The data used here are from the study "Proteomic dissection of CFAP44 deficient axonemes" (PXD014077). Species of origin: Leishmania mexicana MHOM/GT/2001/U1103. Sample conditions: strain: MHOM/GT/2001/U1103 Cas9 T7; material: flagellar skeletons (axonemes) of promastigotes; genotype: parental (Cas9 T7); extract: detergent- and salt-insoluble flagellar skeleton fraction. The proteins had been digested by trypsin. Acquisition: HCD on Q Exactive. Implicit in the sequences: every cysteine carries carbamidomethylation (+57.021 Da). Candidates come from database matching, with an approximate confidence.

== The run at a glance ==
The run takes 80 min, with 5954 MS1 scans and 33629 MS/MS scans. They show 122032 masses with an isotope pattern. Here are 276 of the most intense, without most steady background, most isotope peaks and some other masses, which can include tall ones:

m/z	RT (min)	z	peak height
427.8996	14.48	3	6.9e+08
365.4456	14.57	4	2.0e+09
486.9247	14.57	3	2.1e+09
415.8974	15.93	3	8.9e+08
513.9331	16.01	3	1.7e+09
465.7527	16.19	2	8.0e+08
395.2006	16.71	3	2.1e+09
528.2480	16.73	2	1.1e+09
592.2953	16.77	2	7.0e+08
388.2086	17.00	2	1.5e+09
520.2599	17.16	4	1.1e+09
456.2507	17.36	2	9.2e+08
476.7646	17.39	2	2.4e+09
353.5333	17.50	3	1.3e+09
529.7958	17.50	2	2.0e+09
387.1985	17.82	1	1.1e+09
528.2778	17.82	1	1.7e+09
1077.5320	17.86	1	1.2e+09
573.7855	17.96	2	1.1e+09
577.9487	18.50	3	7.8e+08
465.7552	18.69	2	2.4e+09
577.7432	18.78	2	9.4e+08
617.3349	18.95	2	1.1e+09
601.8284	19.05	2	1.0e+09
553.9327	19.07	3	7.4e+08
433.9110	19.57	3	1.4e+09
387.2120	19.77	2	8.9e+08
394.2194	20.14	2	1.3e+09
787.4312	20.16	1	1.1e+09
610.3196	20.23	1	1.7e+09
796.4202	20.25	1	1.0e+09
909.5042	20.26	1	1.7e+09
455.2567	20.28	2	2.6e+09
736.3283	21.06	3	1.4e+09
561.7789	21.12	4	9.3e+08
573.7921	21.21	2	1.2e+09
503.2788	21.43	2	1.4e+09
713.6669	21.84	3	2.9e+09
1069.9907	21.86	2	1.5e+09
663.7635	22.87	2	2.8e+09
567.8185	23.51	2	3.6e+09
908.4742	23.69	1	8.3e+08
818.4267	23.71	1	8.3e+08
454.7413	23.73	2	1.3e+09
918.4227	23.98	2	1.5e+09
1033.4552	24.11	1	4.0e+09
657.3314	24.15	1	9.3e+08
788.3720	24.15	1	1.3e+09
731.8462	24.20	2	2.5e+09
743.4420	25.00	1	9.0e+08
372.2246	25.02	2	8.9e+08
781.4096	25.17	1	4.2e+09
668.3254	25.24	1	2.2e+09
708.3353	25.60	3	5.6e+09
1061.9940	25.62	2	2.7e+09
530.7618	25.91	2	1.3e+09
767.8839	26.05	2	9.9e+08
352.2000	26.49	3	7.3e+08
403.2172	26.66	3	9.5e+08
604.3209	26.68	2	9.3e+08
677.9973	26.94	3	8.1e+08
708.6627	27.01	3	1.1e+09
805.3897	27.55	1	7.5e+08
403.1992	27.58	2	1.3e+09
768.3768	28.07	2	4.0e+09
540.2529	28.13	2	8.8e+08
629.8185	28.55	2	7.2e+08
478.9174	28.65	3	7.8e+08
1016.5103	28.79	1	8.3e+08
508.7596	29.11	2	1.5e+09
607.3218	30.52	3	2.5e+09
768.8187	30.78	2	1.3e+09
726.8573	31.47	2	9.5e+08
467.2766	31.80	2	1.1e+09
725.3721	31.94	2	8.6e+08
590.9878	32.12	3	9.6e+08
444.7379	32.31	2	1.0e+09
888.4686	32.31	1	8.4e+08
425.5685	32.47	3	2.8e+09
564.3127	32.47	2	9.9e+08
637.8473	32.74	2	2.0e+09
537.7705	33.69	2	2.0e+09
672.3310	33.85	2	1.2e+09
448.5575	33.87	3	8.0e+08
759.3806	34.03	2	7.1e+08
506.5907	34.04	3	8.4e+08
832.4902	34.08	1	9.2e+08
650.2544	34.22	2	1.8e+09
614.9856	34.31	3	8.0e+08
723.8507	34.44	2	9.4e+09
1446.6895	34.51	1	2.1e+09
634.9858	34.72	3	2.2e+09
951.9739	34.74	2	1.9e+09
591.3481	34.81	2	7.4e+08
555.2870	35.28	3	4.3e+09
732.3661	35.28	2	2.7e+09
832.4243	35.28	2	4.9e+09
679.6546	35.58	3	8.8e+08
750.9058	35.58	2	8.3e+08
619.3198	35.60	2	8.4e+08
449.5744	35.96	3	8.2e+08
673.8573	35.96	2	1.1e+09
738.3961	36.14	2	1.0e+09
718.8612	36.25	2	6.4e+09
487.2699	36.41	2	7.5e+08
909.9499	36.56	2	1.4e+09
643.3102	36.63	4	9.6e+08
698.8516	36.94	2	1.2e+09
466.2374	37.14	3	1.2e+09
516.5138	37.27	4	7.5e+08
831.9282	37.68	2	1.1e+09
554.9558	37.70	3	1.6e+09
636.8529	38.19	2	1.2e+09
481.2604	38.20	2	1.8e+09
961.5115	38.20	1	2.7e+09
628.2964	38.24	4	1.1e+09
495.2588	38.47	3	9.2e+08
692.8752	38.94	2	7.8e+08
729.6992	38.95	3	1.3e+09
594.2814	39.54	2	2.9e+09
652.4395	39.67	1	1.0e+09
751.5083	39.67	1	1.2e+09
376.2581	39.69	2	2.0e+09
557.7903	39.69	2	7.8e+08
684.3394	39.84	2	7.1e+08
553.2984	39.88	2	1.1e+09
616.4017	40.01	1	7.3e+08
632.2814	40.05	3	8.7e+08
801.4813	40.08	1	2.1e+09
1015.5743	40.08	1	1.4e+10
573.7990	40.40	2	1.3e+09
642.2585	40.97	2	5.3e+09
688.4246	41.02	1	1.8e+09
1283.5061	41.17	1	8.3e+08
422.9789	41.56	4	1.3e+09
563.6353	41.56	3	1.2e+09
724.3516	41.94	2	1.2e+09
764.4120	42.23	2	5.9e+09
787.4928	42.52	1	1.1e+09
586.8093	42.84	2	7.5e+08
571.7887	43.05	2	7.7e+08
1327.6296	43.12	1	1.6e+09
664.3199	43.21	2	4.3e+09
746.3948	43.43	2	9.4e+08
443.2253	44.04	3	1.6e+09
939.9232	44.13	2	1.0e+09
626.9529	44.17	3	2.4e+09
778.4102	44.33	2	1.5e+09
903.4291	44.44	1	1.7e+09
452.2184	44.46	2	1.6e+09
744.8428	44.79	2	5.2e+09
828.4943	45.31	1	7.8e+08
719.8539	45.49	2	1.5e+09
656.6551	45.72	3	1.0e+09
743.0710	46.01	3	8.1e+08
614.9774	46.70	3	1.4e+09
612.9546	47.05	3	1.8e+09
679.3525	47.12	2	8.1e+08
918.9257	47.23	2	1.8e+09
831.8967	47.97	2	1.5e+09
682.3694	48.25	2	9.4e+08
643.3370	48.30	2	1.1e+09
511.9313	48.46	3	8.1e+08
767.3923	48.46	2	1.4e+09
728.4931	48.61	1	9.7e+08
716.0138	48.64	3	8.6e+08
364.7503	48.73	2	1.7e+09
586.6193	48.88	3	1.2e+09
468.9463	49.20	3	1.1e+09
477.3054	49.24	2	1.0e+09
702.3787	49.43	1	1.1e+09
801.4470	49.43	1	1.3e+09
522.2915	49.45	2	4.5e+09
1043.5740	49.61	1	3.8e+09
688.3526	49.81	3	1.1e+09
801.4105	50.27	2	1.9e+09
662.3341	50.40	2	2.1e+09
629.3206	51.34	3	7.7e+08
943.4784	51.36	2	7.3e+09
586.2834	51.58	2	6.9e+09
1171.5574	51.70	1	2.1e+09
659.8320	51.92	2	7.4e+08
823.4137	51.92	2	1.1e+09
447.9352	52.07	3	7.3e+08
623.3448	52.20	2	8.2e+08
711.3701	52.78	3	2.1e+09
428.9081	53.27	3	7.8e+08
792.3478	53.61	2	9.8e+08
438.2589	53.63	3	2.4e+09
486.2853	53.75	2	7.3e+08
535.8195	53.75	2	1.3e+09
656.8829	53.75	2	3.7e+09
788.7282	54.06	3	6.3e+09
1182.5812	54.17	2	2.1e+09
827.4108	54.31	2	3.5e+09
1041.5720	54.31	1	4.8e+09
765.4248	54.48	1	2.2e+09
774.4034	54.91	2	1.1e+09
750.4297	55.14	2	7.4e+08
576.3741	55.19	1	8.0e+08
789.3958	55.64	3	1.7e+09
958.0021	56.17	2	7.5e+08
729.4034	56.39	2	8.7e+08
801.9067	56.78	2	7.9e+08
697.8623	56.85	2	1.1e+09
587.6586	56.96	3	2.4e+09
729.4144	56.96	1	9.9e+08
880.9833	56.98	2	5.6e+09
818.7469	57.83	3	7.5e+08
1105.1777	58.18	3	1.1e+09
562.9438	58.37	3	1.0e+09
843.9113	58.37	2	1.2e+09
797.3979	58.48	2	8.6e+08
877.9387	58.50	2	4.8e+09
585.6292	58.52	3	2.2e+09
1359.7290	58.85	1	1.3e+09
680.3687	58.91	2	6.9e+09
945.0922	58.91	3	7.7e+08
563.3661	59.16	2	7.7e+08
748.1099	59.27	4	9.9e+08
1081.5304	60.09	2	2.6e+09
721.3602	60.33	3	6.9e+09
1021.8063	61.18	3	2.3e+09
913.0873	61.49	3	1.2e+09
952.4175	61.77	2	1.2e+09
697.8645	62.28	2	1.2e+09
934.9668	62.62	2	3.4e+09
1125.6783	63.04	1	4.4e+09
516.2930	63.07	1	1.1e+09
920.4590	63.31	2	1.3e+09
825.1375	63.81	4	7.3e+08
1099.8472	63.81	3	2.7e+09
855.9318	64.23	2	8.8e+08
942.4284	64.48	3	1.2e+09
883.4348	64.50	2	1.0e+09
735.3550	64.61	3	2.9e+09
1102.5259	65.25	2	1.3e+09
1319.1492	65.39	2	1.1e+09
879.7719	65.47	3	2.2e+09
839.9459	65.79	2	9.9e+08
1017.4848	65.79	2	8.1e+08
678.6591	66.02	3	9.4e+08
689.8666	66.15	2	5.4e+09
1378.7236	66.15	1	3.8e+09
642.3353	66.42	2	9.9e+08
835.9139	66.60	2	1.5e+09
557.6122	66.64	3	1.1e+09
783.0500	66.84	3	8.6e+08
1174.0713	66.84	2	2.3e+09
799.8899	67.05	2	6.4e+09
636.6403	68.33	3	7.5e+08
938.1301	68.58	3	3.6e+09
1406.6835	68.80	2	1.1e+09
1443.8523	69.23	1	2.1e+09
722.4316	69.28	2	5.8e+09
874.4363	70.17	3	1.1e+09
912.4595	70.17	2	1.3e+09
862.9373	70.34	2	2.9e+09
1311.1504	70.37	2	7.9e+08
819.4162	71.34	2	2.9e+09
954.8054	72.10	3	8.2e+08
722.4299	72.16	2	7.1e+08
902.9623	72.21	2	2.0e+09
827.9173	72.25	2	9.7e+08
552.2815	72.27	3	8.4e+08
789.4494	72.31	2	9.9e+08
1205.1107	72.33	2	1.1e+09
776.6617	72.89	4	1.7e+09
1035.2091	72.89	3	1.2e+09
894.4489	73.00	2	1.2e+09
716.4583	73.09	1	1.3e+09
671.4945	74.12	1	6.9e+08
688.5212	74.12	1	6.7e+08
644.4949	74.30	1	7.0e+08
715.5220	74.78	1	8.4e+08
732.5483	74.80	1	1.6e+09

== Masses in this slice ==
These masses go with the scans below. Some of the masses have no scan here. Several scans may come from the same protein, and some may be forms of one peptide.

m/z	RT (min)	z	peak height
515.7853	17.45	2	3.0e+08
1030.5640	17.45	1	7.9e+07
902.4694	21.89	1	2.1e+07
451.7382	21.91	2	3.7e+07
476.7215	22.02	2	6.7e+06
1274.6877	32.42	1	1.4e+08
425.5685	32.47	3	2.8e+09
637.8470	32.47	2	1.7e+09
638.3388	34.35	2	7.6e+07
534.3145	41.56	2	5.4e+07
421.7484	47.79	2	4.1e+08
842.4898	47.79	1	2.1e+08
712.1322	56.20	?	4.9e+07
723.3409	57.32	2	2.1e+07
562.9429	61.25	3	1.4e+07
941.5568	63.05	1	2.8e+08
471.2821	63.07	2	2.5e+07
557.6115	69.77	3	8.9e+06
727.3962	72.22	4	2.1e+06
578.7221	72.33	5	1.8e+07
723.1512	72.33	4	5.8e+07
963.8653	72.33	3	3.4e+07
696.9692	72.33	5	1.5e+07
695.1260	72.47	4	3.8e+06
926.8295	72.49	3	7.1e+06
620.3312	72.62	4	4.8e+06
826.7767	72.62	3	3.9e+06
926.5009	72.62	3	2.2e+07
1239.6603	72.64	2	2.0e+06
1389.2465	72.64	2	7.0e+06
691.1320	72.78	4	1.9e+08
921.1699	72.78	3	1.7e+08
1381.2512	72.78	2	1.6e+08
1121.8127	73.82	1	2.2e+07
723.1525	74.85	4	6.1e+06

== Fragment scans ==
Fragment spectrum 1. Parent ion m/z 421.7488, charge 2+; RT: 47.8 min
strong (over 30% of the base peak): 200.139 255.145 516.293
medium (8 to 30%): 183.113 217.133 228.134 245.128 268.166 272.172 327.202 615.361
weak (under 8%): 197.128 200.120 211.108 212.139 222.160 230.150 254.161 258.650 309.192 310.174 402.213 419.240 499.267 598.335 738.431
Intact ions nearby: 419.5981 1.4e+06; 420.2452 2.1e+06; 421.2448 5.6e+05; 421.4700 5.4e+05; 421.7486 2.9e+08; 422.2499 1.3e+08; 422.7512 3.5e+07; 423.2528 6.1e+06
Fragment ions: y2+ +PR = 272.172, y3+ +F = 419.240, y4+ +P = 516.293, y4++ = 258.650, y5+ +V = 615.361, b2+ +NL = 228.134, b3+ +V = 327.202, y2-H2O+ = 254.161, y2-NH3+ = 255.145, y3-NH3+ = 402.213, y4-NH3+ = 499.267, y5-NH3+ = 598.335, b2-NH3+ = 211.108, b3-H2O+ = 309.192, b3-NH3+ = 310.174, a2+ = 200.139, int. VP = 197.128, int. PF-CO = 217.133, int. PF = 245.128
Candidates:
  NLVPFPR (98%)

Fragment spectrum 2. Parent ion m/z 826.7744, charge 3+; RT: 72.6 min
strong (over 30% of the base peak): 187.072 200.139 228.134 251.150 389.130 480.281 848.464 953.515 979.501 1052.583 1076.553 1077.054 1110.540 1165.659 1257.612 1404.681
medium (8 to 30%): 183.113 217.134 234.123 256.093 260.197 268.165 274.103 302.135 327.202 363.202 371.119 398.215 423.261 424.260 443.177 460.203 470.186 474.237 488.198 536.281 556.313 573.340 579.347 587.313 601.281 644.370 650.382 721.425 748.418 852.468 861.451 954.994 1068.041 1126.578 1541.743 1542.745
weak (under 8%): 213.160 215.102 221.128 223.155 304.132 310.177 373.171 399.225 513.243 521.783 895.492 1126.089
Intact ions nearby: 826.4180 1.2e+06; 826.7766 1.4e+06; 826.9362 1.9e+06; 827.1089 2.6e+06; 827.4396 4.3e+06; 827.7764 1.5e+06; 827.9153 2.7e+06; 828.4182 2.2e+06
Relative to scan 1, the neutral mass is about 1635.82 Da heavier. Shared peaks include scan 1's b2+ and b3+. Shifted by that mass, divided by the ion's charge: scan 1's y4++ to 1076.553 (y18++ here).
Fragment ions: y3+ +TSR = 363.202, y5+ +PL = 573.340, y6+ +A = 644.370, y8+ +GF = 848.464, y9+ +M = 979.501, y10+ +M = 1110.540, y11+ +F = 1257.612, y12+ +F = 1404.681, y13+ +H = 1541.743, y18++ = 1076.553, y19++ +V = 1126.089, b2+ +NL = 228.134, b3+ +V = 327.202, b4+ +P = 424.260, y5-NH3+ = 556.313, y18-NH3++ = 1068.041, b3-NH3+ = 310.177, a2+ = 200.139, int. PLTS = 399.225, y18++ 13C = 1077.054, y13+ 13C = 1542.745
Candidates:
  NLVPFPRLHFFMMGFAPLTSR (99%)

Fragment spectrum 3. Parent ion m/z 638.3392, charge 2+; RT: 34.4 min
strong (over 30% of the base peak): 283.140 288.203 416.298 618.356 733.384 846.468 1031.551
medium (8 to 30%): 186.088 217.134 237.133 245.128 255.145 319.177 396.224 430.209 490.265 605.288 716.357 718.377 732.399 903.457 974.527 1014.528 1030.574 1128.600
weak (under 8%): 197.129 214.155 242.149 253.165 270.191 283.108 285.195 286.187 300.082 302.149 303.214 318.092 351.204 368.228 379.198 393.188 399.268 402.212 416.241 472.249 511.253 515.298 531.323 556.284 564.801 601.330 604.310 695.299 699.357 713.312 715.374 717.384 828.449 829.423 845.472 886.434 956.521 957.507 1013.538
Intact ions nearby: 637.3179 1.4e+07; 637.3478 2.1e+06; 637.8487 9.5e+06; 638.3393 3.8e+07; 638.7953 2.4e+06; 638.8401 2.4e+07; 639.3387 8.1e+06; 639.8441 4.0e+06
Fragment ions: y2+ +RK = 303.214, y3+ +L = 416.298, y4+ +D = 531.323, y5+ +S = 618.356, y6+ +N[Deamidated] = 733.384, y7+ +L = 846.468, y8+ +Q = 974.527, y9+ +G = 1031.551, y10+ +P = 1128.600, y10++ = 564.801, b2+ +FP = 245.128, b3+ +G = 302.149, b4+ +Q = 430.209, y2-NH3+ = 286.187, y3-NH3+ = 399.268, y5-NH3+ = 601.330, y6-H2O+ = 715.374, y6-NH3+ = 716.357, y7-H2O+ = 828.449, y8-H2O+ = 956.521, y8-NH3+ = 957.507, y9-H2O+ = 1013.538, y9-NH3+ = 1014.528, b10-H2O++ = 556.284, a2+ = 217.134, a4+ = 402.212, int. GQ = 186.088, int. QL-CO = 214.155, int. QL = 242.149, int. LR = 270.191, int. PGQ = 283.140, int. N[Deamidated]SD-H2O = 300.082, int. N[Deamidated]SD = 318.092, int. PGQL = 396.224, int. SDLR = 472.249, int. PGQLN[Deamidated] = 511.253
Candidates:
  FPGQLN[Deamidated]SDLRK (99%)

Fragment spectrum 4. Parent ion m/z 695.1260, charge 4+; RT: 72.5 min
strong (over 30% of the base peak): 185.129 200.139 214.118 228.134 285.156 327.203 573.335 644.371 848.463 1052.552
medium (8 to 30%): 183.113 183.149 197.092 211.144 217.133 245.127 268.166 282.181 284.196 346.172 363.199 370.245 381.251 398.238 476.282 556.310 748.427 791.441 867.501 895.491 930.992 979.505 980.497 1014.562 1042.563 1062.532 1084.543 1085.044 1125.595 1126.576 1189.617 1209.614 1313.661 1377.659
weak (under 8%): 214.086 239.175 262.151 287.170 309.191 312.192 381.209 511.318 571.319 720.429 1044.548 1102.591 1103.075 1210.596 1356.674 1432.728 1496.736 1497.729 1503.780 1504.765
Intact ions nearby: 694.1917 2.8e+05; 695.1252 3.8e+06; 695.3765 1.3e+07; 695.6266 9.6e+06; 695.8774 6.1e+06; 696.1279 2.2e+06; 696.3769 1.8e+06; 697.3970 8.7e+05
Relative to scan 2, the neutral mass is about 299.17 Da heavier. Recurring here: that scan's y3+, y5+, y6+, y8+ and y9+.
Fragment ions: y2+ +SR = 262.151, y3+ +T = 363.199, y4+ +L = 476.282, y5+ +P = 573.335, y5++ = 287.170, y6+ +A = 644.371, y7+ +F = 791.441, y8+ +G = 848.463, y9+ +M = 979.505, y18++ = 1084.543, b2+ +LA = 185.129, b3+ +V = 284.196, b4+ +N = 398.238, b5+ +L = 511.318, b19++ = 1103.075, y2-NH3+ = 245.127, y3-NH3+ = 346.172, y5-NH3+ = 556.310, y10-CH4SO+ = 1062.532, y11-CH4SO+ = 1209.614, y12-CH4SO+ = 1356.674, y18-CH4SO++ = 1052.552, b4-NH3+ = 381.209, a4+ = 370.245, int. APL = 282.181, int. AVN = 285.156, int. PLT = 312.192, int. VNL = 327.203, int. PFPRLH = 748.427, y18++ 13C = 1085.044
Candidates:
  LAVNLVPFPRLHFFM[Oxidation]MGFAPLTSR (95%)

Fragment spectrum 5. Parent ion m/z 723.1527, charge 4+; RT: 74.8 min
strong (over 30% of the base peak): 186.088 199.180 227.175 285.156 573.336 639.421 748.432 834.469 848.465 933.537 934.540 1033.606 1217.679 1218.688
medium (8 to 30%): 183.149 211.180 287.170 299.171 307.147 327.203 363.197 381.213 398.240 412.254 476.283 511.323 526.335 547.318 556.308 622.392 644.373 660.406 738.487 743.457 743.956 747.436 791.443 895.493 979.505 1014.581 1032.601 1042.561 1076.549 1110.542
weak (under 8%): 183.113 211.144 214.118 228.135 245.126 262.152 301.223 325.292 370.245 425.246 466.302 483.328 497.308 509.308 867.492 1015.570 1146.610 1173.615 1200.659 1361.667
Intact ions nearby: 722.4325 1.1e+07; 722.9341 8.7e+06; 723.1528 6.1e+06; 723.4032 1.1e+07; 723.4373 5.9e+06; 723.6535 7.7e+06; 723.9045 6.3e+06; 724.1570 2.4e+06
Relative to scan 2, the neutral mass is about 411.28 Da heavier. Recurring here: that scan's y3+, y5+, y6+, y8+, y9+, y10+ and y18++. Moved by the same mass: that scan's b2+ to 639.421 (b6+ here), b3+ to 738.487 (b7+ here).
Fragment ions: y2+ +SR = 262.152, y3+ +T = 363.197, y4+ +L = 476.283, y5+ +P = 573.336, y5++ = 287.170, y6+ +A = 644.373, y7+ +F = 791.443, y8+ +G = 848.465, y9+ +M = 979.505, y10+ +M = 1110.542, y18++ = 1076.549, b5+ = 526.335, b6+ +L = 639.421, b7+ +V = 738.487, b13++ = 743.457, y2-NH3+ = 245.126, y5-NH3+ = 556.308, y20-H2O++ = 1173.615, b5-NH3+ = 509.308, b6-NH3+ = 622.392, int. AVN = 285.156, int. VNL = 327.203, int. LAVN = 398.240, b13++ 13C = 743.956
Candidates:
  KLAVNLVPFPRLHFFMMGFAPLTSR (99%)
Probable second peptide in the scan: LIGQVVSSLTASLR [z=2] - b2+ = 227.175, b4+ = 412.254, b5+ = 511.323, y5+ = 547.318, y6+ = 660.406, y7+ = 747.436, y8+ = 834.469, y9+ = 933.537, y10+ = 1032.601, y12+ = 1217.679

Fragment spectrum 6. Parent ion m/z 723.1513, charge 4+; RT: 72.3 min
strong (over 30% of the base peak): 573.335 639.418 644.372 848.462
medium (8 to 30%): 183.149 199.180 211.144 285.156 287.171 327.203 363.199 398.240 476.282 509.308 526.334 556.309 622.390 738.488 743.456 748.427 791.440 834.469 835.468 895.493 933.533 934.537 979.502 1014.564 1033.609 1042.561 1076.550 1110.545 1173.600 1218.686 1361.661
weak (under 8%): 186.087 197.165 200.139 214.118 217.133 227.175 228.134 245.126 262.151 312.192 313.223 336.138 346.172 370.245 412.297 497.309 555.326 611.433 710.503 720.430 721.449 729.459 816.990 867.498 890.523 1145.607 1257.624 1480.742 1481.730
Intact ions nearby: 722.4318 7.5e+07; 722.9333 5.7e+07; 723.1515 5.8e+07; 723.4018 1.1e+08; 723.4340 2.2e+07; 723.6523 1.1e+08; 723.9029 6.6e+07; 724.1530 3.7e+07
Same precursor as scan 5, but 2 min earlier. Recurring here: that scan's y5+, y5++, y6+, y7+, y8+, y9+, y10+ and y18++.
Fragment ions: y2+ +SR = 262.151, y3+ +T = 363.199, y4+ +L = 476.282, y5+ +P = 573.335, y5++ = 287.171, y6+ +A = 644.372, y7+ +F = 791.440, y8+ +G = 848.462, y9+ +M = 979.502, y10+ +M = 1110.545, y18++ = 1076.550, b3+ +KLA = 313.223, b5+ +VN = 526.334, b6+ +L = 639.418, b7+ +V = 738.488, b13++ = 743.456, b14++ +F = 816.990, b15++ +F = 890.523, y2-NH3+ = 245.126, y3-NH3+ = 346.172, y5-H2O+ = 555.326, y5-NH3+ = 556.309, b5-NH3+ = 509.308, b6-NH3+ = 622.390, int. PL-CO = 183.149, int. NL-CO = 200.139, int. PL = 211.144, int. VN = 214.118, int. NL = 228.134, int. AVN = 285.156, int. PLT = 312.192, int. VNL = 327.203, int. MGF = 336.138, int. LAVN = 398.240, int. PFPRLH = 748.427
Candidates:
  KLAVNLVPFPRLHFFMMGFAPLTSR (99%)

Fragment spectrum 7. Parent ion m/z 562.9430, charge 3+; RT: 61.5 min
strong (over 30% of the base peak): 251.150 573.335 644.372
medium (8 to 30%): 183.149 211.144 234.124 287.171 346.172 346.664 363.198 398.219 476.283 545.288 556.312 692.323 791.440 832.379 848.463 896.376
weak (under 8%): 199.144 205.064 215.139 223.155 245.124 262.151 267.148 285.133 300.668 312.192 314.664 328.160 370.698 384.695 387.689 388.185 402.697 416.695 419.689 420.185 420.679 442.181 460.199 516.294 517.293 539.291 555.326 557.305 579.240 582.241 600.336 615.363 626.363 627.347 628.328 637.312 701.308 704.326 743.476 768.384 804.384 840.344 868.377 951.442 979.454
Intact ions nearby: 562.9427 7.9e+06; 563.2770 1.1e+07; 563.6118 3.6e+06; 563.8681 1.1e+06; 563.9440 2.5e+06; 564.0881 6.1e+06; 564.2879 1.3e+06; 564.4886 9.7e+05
Compared with scan 4, the neutral mass is about 1090.67 Da lighter. Recurring here: scan 4's y2+, y3+, y4+, y5+, y5++, y6+, y7+ and y8+.
Fragment ions: y2+ +SR = 262.151, y3+ +T = 363.198, y4+ +L = 476.283, y5+ +P = 573.335, y5++ = 287.171, y6+ +A = 644.372, y7+ +F = 791.440, y8+ +G = 848.463, b2+ +LH = 251.150, b3+ +F = 398.219, b4+ +F = 545.288, b5+ +M[Oxidation] = 692.323, b5++ = 346.664, b6++ +M[Oxidation] = 420.185, b7+ +G = 896.376, y2-NH3+ = 245.124, y3-NH3+ = 346.172, y5-H2O+ = 555.326, y5-NH3+ = 556.312, y6-H2O+ = 626.363, y6-NH3+ = 627.347, b5-CH4SO+ = 628.328, b7-CH4SO+ = 832.379, b8-CH4SO+ = 979.454, b12-H2O++ = 704.326, a2+ = 223.155, a4+ = 517.293, int. PL-CO = 183.149, int. M[Oxidation]G = 205.064, int. PL = 211.144, int. LT = 215.139, int. HF = 285.133, int. PLT = 312.192, int. FFM[Oxidation] = 442.181, int. HFFM[Oxidation] = 579.240
Candidates:
  LHFFM[Oxidation]M[Oxidation]GFAPLTSR (99%)

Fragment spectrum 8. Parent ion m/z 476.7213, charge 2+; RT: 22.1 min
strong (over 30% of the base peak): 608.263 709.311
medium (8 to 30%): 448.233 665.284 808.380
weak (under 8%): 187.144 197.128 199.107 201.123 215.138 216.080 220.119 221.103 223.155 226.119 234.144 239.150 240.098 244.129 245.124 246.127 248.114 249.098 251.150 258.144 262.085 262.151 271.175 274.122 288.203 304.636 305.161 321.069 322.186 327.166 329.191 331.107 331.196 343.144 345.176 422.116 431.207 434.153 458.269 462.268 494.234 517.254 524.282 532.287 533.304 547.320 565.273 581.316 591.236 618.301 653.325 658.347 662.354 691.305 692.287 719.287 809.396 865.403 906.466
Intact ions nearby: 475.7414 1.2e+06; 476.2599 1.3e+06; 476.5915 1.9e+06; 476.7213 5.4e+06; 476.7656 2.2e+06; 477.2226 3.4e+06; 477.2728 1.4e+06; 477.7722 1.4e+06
Fragment ions: y2+ +LR = 288.203, y3+ +C = 448.233, y4+ +C = 608.263, y4++ = 304.636, y5+ +T = 709.311, y6+ +V = 808.380, y7+ +G = 865.403, b3+ +SGV = 244.129, b4+ +T = 345.176, y2-NH3+ = 271.175, y3-NH3+ = 431.207, y4-NH3+ = 591.236, y5-H2O+ = 691.305, y5-NH3+ = 692.287, b3-H2O+ = 226.119, b4-H2O+ = 327.166, int. VT = 201.123, int. CL-CO = 246.127, int. GVT = 258.144, int. TC = 262.085, int. CL = 274.122, int. CC = 321.069, int. TCC = 422.116, int. CCL = 434.153
Candidates:
  SGVTCCLR (99%)

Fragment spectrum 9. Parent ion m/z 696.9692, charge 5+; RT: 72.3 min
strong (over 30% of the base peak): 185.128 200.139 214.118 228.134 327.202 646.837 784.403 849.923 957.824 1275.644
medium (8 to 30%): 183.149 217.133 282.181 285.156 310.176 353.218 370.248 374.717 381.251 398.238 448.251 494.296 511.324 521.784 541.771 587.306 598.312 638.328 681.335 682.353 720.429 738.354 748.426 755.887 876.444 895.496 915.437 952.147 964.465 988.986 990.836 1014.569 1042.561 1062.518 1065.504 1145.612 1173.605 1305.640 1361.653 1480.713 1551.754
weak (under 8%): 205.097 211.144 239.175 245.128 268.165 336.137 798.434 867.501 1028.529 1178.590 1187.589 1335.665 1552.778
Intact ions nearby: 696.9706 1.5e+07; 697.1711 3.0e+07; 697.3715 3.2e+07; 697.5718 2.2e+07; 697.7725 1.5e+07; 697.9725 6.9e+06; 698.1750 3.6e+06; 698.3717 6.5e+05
Relative to scan 4, this peptide measures about 703.33 Da heavier. The peaks in common include that scan's b2+, b4+ and b5+.
Fragment ions: y5+ = 681.335, y6+ +G = 738.354, y9++ +TSR = 541.771, y10++ +L = 598.312, y11++ +P = 646.837, y12++ +A = 682.353, y13++ +F = 755.887, y14++ +G = 784.403, y15++ +M = 849.923, y16++ +M = 915.437, y17++ +F = 988.986, y18++ +F = 1062.518, y20++ +LH = 1187.589, y22+++ +PR = 876.444, y24+++ +PF = 957.824, y25+++ +V = 990.836, y26+++ +L = 1028.529, b2+ +LA = 185.128, b4+ +VN = 398.238, b5+ +L = 511.324, y8-NH3+ = 964.465, y9-NH3+ = 1065.504, y10-NH3+ = 1178.590, y11-NH3+ = 1275.644, y11-NH3++ = 638.328, y22-NH3++ = 1305.640, b5-NH3+ = 494.296, a4+ = 370.248, int. PL-CO = 183.149, int. NL-CO = 200.139, int. GF = 205.097, int. PL = 211.144, int. VN = 214.118, int. PF-CO = 217.133, int. NL = 228.134, int. PF = 245.128, int. APL = 282.181, int. AVN = 285.156, int. VNL = 327.202, int. MGF = 336.137, int. PFPRLH = 748.426
Candidates:
  LAVNLVPFPRLHFFMMGFAPLTSRGSQQYR (99%)

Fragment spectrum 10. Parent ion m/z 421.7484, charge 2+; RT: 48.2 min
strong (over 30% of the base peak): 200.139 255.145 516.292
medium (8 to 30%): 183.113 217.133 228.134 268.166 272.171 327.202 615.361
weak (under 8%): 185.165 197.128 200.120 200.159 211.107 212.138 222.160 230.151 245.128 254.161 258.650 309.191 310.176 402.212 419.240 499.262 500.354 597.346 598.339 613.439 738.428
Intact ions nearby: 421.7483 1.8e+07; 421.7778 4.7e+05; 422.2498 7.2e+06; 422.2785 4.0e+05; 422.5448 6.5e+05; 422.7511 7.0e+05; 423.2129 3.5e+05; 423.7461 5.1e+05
Same precursor as scan 1 and at about the same time. The peaks in common include scan 1's b2+, b3+, y2+, y3+, y4+, y4++ and y5+.
Fragment ions: y2+ +PR = 272.171, y3+ +F = 419.240, y4+ +P = 516.292, y4++ = 258.650, y5+ +V = 615.361, b2+ +NL = 228.134, b3+ +V = 327.202, y2-H2O+ = 254.161, y2-NH3+ = 255.145, y3-NH3+ = 402.212, y4-NH3+ = 499.262, y5-NH3+ = 598.339, b2-NH3+ = 211.107, b3-H2O+ = 309.191, b3-NH3+ = 310.176, a2+ = 200.139, int. VP = 197.128, int. PF-CO = 217.133, int. PF = 245.128
Candidates:
  NLVPFPR (95%)

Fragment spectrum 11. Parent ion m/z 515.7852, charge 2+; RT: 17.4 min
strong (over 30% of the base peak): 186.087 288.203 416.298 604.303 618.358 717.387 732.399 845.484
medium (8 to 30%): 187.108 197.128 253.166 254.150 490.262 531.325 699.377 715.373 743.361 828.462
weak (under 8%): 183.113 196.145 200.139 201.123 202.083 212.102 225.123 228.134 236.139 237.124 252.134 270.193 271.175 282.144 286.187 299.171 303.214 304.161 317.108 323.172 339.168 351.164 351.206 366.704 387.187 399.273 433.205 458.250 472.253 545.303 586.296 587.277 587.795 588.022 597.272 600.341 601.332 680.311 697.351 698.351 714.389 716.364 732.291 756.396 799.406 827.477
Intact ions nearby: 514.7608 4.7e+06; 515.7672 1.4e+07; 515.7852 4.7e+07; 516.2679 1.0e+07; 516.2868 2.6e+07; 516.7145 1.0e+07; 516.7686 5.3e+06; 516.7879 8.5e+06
Relative to scan 3, this peptide measures about 245.11 Da lighter. Shared peaks include that scan's y2+, y3+, y4+ and y5+.
Fragment ions: y2+ +RK = 303.214, y3+ +L = 416.298, y4+ +D = 531.325, y5+ +S = 618.358, y6+ +N = 732.399, y6++ = 366.704, y7+ +L = 845.484, b2+ +GQ = 186.087, b3+ +L = 299.171, y2-NH3+ = 286.187, y3-NH3+ = 399.273, y5-H2O+ = 600.341, y5-NH3+ = 601.332, y6-H2O+ = 714.389, y6-NH3+ = 715.373, y7-H2O+ = 827.477, y7-NH3+ = 828.462, b3-NH3+ = 282.144, a3+ = 271.175, int. LN-CO = 200.139, int. NS = 202.083, int. LN = 228.134, int. LR = 270.193, int. NSD = 317.108, int. SDLR = 472.253
Candidates:
  GQLNSDLRK (99%)

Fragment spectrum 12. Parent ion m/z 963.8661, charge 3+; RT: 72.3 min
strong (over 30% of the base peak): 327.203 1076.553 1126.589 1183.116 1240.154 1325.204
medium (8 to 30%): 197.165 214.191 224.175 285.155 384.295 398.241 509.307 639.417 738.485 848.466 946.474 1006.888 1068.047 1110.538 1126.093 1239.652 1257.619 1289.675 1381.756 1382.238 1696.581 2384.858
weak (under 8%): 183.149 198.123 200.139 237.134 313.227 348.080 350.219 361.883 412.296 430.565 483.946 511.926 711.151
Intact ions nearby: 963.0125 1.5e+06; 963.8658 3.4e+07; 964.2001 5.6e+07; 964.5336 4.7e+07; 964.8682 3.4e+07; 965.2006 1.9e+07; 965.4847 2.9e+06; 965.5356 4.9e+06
The same neutral mass as scan 6, in a different charge state and at about the same time. The peaks in common include scan 6's b3+, b6+, b7+, y8+, y10+ and y18++.
Fragment ions: y8+ = 848.466, y10+ +MM = 1110.538, y11+ +F = 1257.619, y18++ = 1076.553, y19++ +V = 1126.093, y21++ +NL = 1239.652, b3+ +KLA = 313.227, b4+ +V = 412.296, b6+ +NL = 639.417, b7+ +V = 738.485, y18-NH3++ = 1068.047, b2-H2O+ = 224.175, b5-NH3+ = 509.307, a2+ = 214.191, a4+ = 384.295, int. AVN = 285.155, int. VNL = 327.203, int. LAVN = 398.241
Candidates:
  KLAVNLVPFPRLHFFMMGFAPLTSR (90%)

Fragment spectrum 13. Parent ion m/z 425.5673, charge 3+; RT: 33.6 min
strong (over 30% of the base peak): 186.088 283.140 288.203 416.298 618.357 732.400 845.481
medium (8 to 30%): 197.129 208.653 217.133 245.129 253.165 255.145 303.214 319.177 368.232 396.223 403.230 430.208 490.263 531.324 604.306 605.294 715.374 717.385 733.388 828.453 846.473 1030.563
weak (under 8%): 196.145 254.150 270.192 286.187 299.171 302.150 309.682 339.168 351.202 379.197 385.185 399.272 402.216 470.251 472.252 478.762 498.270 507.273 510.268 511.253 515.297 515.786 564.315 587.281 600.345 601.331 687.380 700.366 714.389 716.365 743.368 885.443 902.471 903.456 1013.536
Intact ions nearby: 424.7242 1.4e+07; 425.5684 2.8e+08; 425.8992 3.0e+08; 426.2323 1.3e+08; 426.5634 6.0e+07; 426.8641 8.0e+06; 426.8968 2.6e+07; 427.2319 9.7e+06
Relative to scan 3, this peptide measures about 0.98 Da lighter. The peaks in common include that scan's b2+, b3+, b4+, y2+, y3+, y4+ and y5+. Shifted by that mass, divided by the ion's charge: scan 3's y6+ to 732.400, y7+ to 845.481, y9+ to 1030.563, y10++ to 564.315.
Fragment ions: y2+ +RK = 303.214, y3+ +L = 416.298, y3++ = 208.653, y4+ +D = 531.324, y5+ +S = 618.357, y5++ = 309.682, y6+ +N = 732.400, y7+ +L = 845.481, y9+ +GQ = 1030.563, y9++ = 515.786, y10++ +P = 564.315, b2+ +FP = 245.129, b3+ +G = 302.150, b4+ +Q = 430.208, y2-NH3+ = 286.187, y3-NH3+ = 399.272, y5-H2O+ = 600.345, y5-NH3+ = 601.331, y6-H2O+ = 714.389, y6-NH3+ = 715.374, y7-NH3+ = 828.453, y8-NH3++ = 478.762, y9-NH3+ = 1013.536, y9-NH3++ = 507.273, a2+ = 217.133, a4+ = 402.216, int. GQ = 186.088, int. LR = 270.192, int. PGQ = 283.140, int. GQL = 299.171, int. PGQL = 396.223, int. SDLR = 472.252, int. PGQLN = 510.268
Candidates:
  FPGQLNSDLRK (99%)

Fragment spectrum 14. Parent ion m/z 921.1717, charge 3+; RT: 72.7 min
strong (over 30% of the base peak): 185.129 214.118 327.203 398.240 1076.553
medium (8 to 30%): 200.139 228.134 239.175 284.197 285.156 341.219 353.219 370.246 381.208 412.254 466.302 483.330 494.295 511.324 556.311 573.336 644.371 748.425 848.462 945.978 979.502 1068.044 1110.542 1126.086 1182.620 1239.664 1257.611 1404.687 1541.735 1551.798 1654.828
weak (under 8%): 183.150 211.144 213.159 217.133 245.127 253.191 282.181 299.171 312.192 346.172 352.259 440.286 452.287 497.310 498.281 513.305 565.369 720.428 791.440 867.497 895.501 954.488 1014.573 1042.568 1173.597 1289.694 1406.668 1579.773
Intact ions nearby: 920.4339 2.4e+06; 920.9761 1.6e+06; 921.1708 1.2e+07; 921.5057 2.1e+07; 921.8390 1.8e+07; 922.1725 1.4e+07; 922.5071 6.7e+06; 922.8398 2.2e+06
Compared with scan 4, the neutral mass is about 15.98 Da lighter. Recurring here: scan 4's b3+, b4+, b5+, y5+, y6+, y7+, y8+ and y9+. Shifted by that mass, divided by the ion's charge: that scan's y18++ to 1076.553.
Fragment ions: y5+ = 573.336, y6+ +A = 644.371, y7+ +F = 791.440, y8+ +G = 848.462, y9+ +M = 979.502, y10+ +M = 1110.542, y11+ +F = 1257.611, y12+ +F = 1404.687, y13+ +H = 1541.735, y14+ +L = 1654.828, y16++ +PR = 954.488, y18++ +PF = 1076.553, y19++ +V = 1126.086, y20++ +L = 1182.620, b2+ +LA = 185.129, b3+ +V = 284.197, b4+ +N = 398.240, b5+ +L = 511.324, y2-NH3+ = 245.127, y3-NH3+ = 346.172, y5-NH3+ = 556.311, y16-NH3++ = 945.978, y18-NH3++ = 1068.044, b5-NH3+ = 494.295, a4+ = 370.246, a5+ = 483.330, int. PL-CO = 183.150, int. NL-CO = 200.139, int. PL = 211.144, int. LV = 213.159, int. VN = 214.118, int. NL = 228.134, int. APL = 282.181, int. AVN = 285.156, int. PLT = 312.192, int. VNL = 327.203, int. PFPR = 498.281, int. PFPRLH = 748.425
Candidates:
  LAVNLVPFPRLHFFMMGFAPLTSR (99%)

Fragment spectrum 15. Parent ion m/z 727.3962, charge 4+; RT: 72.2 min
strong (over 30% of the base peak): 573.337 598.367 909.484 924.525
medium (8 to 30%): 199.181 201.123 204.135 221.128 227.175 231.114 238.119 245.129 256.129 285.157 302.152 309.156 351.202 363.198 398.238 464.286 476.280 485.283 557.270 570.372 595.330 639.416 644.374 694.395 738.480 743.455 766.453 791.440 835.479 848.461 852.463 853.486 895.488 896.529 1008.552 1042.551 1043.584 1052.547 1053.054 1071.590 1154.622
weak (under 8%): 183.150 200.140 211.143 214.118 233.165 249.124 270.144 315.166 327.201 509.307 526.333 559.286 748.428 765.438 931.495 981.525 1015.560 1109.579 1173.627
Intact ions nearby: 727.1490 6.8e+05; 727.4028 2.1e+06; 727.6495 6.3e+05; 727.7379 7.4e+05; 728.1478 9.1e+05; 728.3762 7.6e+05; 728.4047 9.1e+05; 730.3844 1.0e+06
Fragment ions: y3+ +TSR = 363.198, y4+ +L = 476.280, y5+ +P = 573.337, y6+ +A = 644.374, y7+ +F = 791.440, y8+ +G = 848.461, b5+ = 526.333, b6+ +L = 639.416, b7+ +V = 738.480, b13++ = 743.455, y9-CH4SO+ = 931.495, b5-NH3+ = 509.307
Candidates:
  KLAVNLVPFPRLHFFMM[Oxidation]GFAPLTSR selected as M+1 (45%)
  KLAVNLVPFPRLHFFM[Oxidation]MGFAPLTSR selected as M+1 (40%)
The peaks do not settle the modification site.

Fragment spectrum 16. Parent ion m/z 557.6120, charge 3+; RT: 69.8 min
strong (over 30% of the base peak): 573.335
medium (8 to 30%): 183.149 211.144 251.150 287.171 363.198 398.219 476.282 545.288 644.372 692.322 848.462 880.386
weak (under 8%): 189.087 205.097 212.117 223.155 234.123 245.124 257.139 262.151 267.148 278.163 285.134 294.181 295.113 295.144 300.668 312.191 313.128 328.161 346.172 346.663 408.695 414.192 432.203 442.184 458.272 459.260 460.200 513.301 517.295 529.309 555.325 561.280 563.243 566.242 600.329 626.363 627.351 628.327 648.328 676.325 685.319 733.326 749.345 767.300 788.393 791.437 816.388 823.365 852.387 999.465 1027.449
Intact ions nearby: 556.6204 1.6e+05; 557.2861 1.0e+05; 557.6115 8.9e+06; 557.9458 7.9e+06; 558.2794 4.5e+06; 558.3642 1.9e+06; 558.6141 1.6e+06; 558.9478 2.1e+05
Compared with scan 7, the neutral mass is about 15.99 Da lighter. The peaks in common include scan 7's y2+, y3+, y4+, y5+, y5++, y6+, y7+ and y8+. Moved by the same mass: scan 7's b7+ to 880.386.
Fragment ions: y2+ +SR = 262.151, y3+ +T = 363.198, y4+ +L = 476.282, y5+ +P = 573.335, y5++ = 287.171, y6+ +A = 644.372, y7+ +F = 791.437, y8+ +G = 848.462, b2+ +LH = 251.150, b3+ +F = 398.219, b4+ +F = 545.288, b5+ +M[Oxidation] = 692.322, b5++ = 346.663, b6+ +M = 823.365, b7+ +G = 880.386, b8+ +F = 1027.449, y2-NH3+ = 245.124, y3-NH3+ = 346.172, y4-H2O+ = 458.272, y4-NH3+ = 459.260, y5-H2O+ = 555.325, y5-H2O++ = 278.163, y6-H2O+ = 626.363, y6-NH3+ = 627.351, b5-CH4SO+ = 628.327, b7-CH4SO+ = 816.388, a2+ = 223.155, a4+ = 517.295, a7+ = 852.387, int. PL-CO = 183.149, int. TS = 189.087, int. GF = 205.097, int. PL = 211.144, int. HF-CO = 257.139, int. FF-CO = 267.148, int. HF = 285.134, int. PLT-H2O = 294.181, int. FM[Oxidation] = 295.113, int. FF = 295.144, int. PLT = 312.191, int. HFF = 432.203
Candidates:
  LHFFM[Oxidation]MGFAPLTSR (75%)
  LHFFMM[Oxidation]GFAPLTSR (20%)
The peaks do not settle the modification site.

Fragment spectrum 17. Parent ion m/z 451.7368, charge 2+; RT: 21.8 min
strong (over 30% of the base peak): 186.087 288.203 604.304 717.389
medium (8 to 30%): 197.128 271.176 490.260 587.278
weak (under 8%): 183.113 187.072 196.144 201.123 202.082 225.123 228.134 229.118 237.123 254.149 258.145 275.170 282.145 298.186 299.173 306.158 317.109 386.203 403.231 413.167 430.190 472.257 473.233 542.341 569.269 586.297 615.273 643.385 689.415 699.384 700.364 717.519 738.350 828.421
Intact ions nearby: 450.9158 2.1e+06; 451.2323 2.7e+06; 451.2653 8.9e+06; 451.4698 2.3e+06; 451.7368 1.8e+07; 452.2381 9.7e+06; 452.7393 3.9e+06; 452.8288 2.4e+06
Compared with scan 11, this peptide measures about 128.10 Da lighter. Recurring here: scan 11's b2+ and b3+. Moved by the same mass: that scan's y3+ to 288.203 (y2+ here), y4+ to 403.231 (y3+ here), y5+ to 490.260 (y4+ here), y6+ to 604.304 (y5+ here), y7+ to 717.389 (y6+ here).
Fragment ions: y2+ +LR = 288.203, y3+ +D = 403.231, y4+ +S = 490.260, y5+ +N = 604.304, y6+ +L = 717.389, b2+ +GQ = 186.087, b3+ +L = 299.173, b6+ +NSD = 615.273, y3-NH3+ = 386.203, y4-NH3+ = 473.233, y4-NH3++ = 237.123, y5-H2O+ = 586.297, y5-NH3+ = 587.278, y6-H2O+ = 699.384, y6-NH3+ = 700.364, y7-NH3+ = 828.421, b3-NH3+ = 282.145, a3+ = 271.176, int. DL-CO = 201.123, int. NS = 202.082, int. LN = 228.134, int. DL = 229.118, int. NSD = 317.109, int. LNSD = 430.190
Candidates:
  GQLNSDLR (99%)

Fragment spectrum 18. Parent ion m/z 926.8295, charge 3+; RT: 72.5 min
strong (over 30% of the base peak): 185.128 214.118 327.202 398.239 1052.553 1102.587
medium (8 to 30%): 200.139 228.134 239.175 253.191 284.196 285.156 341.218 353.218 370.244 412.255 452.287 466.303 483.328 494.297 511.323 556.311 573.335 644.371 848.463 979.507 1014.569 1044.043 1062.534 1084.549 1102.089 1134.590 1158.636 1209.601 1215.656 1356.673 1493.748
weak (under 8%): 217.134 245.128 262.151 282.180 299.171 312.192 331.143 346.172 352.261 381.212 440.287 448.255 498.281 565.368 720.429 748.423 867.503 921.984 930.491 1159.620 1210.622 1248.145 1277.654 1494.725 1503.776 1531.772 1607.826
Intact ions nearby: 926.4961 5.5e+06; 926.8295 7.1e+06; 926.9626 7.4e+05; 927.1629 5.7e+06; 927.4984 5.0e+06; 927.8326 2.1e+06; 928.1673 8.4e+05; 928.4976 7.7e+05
Fragment ions: y2+ +SR = 262.151, y5+ +PLT = 573.335, y6+ +A = 644.371, y8+ +GF = 848.463, y9+ +M = 979.507, y18++ = 1084.549, b2+ +LA = 185.128, b3+ +V = 284.196, b4+ +N = 398.239, b5+ +L = 511.323, y2-NH3+ = 245.128, y3-NH3+ = 346.172, y5-NH3+ = 556.311, y10-CH4SO+ = 1062.534, y11-CH4SO+ = 1209.601, y12-CH4SO+ = 1356.673, y18-CH4SO++ = 1052.553, b4-NH3+ = 381.212, b5-NH3+ = 494.297, a4+ = 370.244, a5+ = 483.328, int. APL = 282.180, int. AVN = 285.156, int. PLT = 312.192, int. VNL = 327.202, int. PFPR = 498.281, int. PFPRLH = 748.423
Candidates:
  LAVNLVPFPRLHFFM[Oxidation]MGFAPLTSR selected as M+1 (35%)

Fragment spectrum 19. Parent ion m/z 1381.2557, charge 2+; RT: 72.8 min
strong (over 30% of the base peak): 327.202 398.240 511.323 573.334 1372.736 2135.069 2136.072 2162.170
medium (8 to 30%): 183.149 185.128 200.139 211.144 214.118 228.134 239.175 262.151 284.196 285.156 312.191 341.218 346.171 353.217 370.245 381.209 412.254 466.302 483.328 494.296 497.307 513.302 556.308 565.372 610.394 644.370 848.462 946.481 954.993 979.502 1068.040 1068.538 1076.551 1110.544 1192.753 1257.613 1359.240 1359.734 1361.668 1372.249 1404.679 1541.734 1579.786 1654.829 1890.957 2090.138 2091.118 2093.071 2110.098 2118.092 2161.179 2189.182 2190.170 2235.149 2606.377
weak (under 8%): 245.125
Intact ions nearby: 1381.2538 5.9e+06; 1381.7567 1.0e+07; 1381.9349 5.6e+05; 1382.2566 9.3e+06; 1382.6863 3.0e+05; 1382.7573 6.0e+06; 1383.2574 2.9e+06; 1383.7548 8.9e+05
Same neutral mass as scan 14, in a different charge state and at about the same time. Shared peaks include that scan's y8+, y9+, y10+, y11+, y12+, y13+, y14+ and y18++.
Fragment ions: y2+ +SR = 262.151, y5+ +PLT = 573.334, y6+ +A = 644.370, y8+ +GF = 848.462, y9+ +M = 979.502, y10+ +M = 1110.544, y11+ +F = 1257.613, y12+ +F = 1404.679, y13+ +H = 1541.734, y14+ +L = 1654.829, y18++ = 1076.551, b2+ +LA = 185.128, b3+ +V = 284.196, b4+ +N = 398.240, b5+ +L = 511.323, b6+ +V = 610.394, y2-NH3+ = 245.125, y3-NH3+ = 346.171, y5-NH3+ = 556.308, y16-NH3+ = 1890.957, y18-NH3+ = 2135.069, y18-NH3++ = 1068.040, b4-NH3+ = 381.209, b5-NH3+ = 494.296, a4+ = 370.245, a5+ = 483.328, precursor-H2O++ = 1372.249, precursor-NH3++ = 1372.736, int. PL-CO = 183.149, int. NL-CO = 200.139, int. PL = 211.144, int. VN = 214.118, int. NL = 228.134, int. AVN = 285.156, int. PLT = 312.191, int. VNL = 327.202, y18-NH3++ 13C = 1068.538, y18-NH3+ 13C = 2136.072
Candidates:
  LAVNLVPFPRLHFFMMGFAPLTSR (90%)

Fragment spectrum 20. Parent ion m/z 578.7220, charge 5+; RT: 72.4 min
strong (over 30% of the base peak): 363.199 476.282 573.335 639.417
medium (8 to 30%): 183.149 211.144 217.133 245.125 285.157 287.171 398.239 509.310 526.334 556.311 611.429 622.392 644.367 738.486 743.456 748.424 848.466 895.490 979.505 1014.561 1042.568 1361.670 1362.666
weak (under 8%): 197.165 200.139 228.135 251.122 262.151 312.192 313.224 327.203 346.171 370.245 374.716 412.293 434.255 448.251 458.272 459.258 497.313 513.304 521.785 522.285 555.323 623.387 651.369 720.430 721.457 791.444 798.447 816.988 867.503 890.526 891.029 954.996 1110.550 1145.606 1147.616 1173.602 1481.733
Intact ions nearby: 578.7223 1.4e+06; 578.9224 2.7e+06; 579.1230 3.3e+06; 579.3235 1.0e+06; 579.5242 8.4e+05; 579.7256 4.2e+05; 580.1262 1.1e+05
Same neutral mass as scan 6, in a different charge state and at about the same time. Shared peaks include scan 6's y4+, y5+, y5++, y6+, y7+, y8+, y9+ and y10+.
Fragment ions: y2+ +SR = 262.151, y3+ +T = 363.199, y4+ +L = 476.282, y5+ +P = 573.335, y5++ = 287.171, y6+ +A = 644.367, y7+ +F = 791.444, y8+ +G = 848.466, y9+ +M = 979.505, y10+ +M = 1110.550, b3+ +KLA = 313.224, b4+ +V = 412.293, b5+ +N = 526.334, b6+ +L = 639.417, b7+ +V = 738.486, b13++ = 743.456, b14++ +F = 816.988, b15++ +F = 890.526, y2-NH3+ = 245.125, y3-NH3+ = 346.171, y4-H2O+ = 458.272, y4-NH3+ = 459.258, y5-H2O+ = 555.323, y5-NH3+ = 556.311, b5-NH3+ = 509.310, b6-NH3+ = 622.392, b7-NH3+ = 721.457, int. PL-CO = 183.149, int. NL-CO = 200.139, int. PL = 211.144, int. NL = 228.135, int. AVN = 285.157, int. PLT = 312.192, int. VNL = 327.203, int. LAVN = 398.239, int. PRLHF = 651.369, int. PFPRLH = 748.424, b15++ 13C = 891.029
Candidates:
  KLAVNLVPFPRLHFFMMGFAPLTSR (99%)

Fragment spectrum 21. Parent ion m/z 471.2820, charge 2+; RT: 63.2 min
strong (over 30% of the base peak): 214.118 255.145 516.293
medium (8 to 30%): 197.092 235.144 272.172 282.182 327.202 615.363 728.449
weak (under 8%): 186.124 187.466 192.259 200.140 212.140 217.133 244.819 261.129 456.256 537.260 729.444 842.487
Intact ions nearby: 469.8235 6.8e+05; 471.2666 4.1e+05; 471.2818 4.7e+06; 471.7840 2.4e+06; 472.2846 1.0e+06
Against scan 1, the neutral mass is about 99.07 Da heavier. Recurring here: that scan's y2+, y4+ and y5+. Shifted by that mass: scan 1's b2+ to 327.202 (b3+ here).
Fragment ions: y2+ +PR = 272.172, y4+ +PF = 516.293, y5+ +V = 615.363, y6+ +L = 728.449, y7+ +N = 842.487, b2+ +VN = 214.118, b3+ +L = 327.202, y2-NH3+ = 255.145, b2-NH3+ = 197.092, a2+ = 186.124
Candidates:
  VNLVPFPR (99%)

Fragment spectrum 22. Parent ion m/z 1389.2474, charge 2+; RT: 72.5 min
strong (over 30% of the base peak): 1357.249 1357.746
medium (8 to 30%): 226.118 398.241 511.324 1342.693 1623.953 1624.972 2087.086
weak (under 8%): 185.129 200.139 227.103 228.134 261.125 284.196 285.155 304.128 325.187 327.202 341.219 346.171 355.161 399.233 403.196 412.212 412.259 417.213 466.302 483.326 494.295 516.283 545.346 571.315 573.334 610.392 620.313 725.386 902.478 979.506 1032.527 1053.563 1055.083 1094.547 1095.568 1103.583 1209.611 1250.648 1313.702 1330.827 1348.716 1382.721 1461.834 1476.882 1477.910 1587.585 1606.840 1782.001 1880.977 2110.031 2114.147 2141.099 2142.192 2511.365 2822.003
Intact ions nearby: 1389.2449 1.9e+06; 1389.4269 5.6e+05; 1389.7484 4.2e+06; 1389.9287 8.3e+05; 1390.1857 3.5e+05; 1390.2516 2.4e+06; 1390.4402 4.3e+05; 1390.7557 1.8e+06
The same neutral mass as scan 4, at another charge and at about the same time. Shared peaks include scan 4's b2+, b3+, b4+, b5+, y5+ and y9+.
Fragment ions: y5+ = 573.334, y9+ = 979.506, b2+ +LA = 185.129, b3+ +V = 284.196, b4+ +N = 398.241, b5+ +L = 511.324, b6+ +V = 610.392, y3-NH3+ = 346.171, y11-CH4SO+ = 1209.611, b5-NH3+ = 494.295, a5+ = 483.326, precursor-CH4SO++ = 1357.249, precursor-CH4SO++ 13C = 1357.746
Candidates:
  LAVNLVPFPRLHFFM[Oxidation]MGFAPLTSR (85%)

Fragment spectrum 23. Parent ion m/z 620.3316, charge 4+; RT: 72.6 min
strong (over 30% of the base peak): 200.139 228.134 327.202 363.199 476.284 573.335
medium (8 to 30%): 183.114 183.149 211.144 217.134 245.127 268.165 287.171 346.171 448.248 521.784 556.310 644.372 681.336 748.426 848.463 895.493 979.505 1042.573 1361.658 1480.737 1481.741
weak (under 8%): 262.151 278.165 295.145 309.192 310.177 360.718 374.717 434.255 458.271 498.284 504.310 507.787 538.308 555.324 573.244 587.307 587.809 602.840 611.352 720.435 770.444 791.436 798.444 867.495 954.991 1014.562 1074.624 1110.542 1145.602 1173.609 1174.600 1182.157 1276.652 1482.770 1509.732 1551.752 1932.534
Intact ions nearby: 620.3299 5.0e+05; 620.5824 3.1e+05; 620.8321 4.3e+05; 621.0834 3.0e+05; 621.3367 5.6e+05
Same neutral mass as scan 2, in a different charge state and at about the same time. Recurring here: scan 2's b2+, b3+, y3+, y5+, y6+, y8+, y9+ and y10+.
Fragment ions: y2+ +SR = 262.151, y3+ +T = 363.199, y4+ +L = 476.284, y5+ +P = 573.335, y5++ = 287.171, y6+ +A = 644.372, y7+ +F = 791.436, y8+ +G = 848.463, y9+ +M = 979.505, y10+ +M = 1110.542, b2+ +NL = 228.134, b3+ +V = 327.202, b9+ = 1074.624, b10++ +F = 611.352, y2-NH3+ = 245.127, y3-NH3+ = 346.171, y4-H2O+ = 458.271, y5-H2O+ = 555.324, y5-NH3+ = 556.310, y5-H2O++ = 278.165, b3-H2O+ = 309.192, b3-NH3+ = 310.177, b10-NH3++ = 602.840, b12-NH3+ = 1482.770, a2+ = 200.139, int. PL-CO = 183.149, int. PL = 211.144, int. FF = 295.145, int. PFPR = 498.284, int. PFPRLH = 748.426, int. PRLHFF = 798.444
Candidates:
  NLVPFPRLHFFMMGFAPLTSR (99%)

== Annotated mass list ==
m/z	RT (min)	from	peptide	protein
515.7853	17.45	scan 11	GQLNSDLRK	Tubulin beta chain (E9B3R4)
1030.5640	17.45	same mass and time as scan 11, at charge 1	GQLNSDLRK	Tubulin beta chain (E9B3R4)
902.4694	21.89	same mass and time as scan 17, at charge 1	GQLNSDLR	Tubulin beta chain (E9B3R4)
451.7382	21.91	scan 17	GQLNSDLR	Tubulin beta chain (E9B3R4)
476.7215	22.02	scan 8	SGVTCCLR	Tubulin beta chain (E9B3R4)
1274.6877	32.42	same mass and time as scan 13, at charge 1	FPGQLNSDLRK	Tubulin beta chain (E9B3R4)
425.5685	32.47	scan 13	FPGQLNSDLRK	Tubulin beta chain (E9B3R4)
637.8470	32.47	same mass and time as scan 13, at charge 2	FPGQLNSDLRK	Tubulin beta chain (E9B3R4)
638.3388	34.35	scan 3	FPGQLN[Deamidated]SDLRK	Tubulin beta chain (E9B3R4)
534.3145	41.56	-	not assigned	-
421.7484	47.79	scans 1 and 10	NLVPFPR	Tubulin beta chain (E9B3R4)
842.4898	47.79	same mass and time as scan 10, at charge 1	NLVPFPR	Tubulin beta chain (E9B3R4)
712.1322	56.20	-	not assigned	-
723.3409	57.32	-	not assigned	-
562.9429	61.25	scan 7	LHFFM[Oxidation]M[Oxidation]GFAPLTSR	Tubulin beta chain (E9B3R4)
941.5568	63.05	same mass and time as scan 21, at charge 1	VNLVPFPR	Tubulin beta chain (E9B3R4)
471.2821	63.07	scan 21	VNLVPFPR	Tubulin beta chain (E9B3R4)
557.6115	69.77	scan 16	LHFFM[Oxidation]MGFAPLTSR (site uncertain)	Tubulin beta chain (E9B3R4)
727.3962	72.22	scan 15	KLAVNLVPFPRLHFFMM[Oxidation]GFAPLTSR selected as M+1 (site uncertain)	Tubulin beta chain (E9B3R4)
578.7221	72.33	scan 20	KLAVNLVPFPRLHFFMMGFAPLTSR	Tubulin beta chain (E9B3R4)
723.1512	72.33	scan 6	KLAVNLVPFPRLHFFMMGFAPLTSR	Tubulin beta chain (E9B3R4)
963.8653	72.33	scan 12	KLAVNLVPFPRLHFFMMGFAPLTSR	Tubulin beta chain (E9B3R4)
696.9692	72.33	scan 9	LAVNLVPFPRLHFFMMGFAPLTSRGSQQYR	Tubulin beta chain (E9B3R4)
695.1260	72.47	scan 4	LAVNLVPFPRLHFFM[Oxidation]MGFAPLTSR	Tubulin beta chain (E9B3R4)
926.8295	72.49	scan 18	LAVNLVPFPRLHFFM[Oxidation]MGFAPLTSR selected as M+1 (only a guess)	Tubulin beta chain (E9B3R4), if the peptide is right
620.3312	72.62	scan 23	NLVPFPRLHFFMMGFAPLTSR	Tubulin beta chain (E9B3R4)
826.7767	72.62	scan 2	NLVPFPRLHFFMMGFAPLTSR	Tubulin beta chain (E9B3R4)
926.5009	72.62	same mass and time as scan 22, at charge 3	LAVNLVPFPRLHFFM[Oxidation]MGFAPLTSR	Tubulin beta chain (E9B3R4)
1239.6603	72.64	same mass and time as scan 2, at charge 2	NLVPFPRLHFFMMGFAPLTSR	Tubulin beta chain (E9B3R4)
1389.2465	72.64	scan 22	LAVNLVPFPRLHFFM[Oxidation]MGFAPLTSR	Tubulin beta chain (E9B3R4)
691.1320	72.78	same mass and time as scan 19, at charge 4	LAVNLVPFPRLHFFMMGFAPLTSR	Tubulin beta chain (E9B3R4)
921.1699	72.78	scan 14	LAVNLVPFPRLHFFMMGFAPLTSR	Tubulin beta chain (E9B3R4)
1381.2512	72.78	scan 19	LAVNLVPFPRLHFFMMGFAPLTSR	Tubulin beta chain (E9B3R4)
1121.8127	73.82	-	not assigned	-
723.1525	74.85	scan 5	KLAVNLVPFPRLHFFMMGFAPLTSR	Tubulin beta chain (E9B3R4)

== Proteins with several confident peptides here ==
- Scans 1, 2, 3, 4, 5, 6, 7, 8, 9, 10, 11, 12, 13, 14, 15, 16, 17, 19, 20, 21, 22 and 23: 11 peptides of Tubulin beta chain (LMXM_32_0794, E9B3R4). These scans cover residues 284-332 of its 493 residues. Scan 18 may belong here too.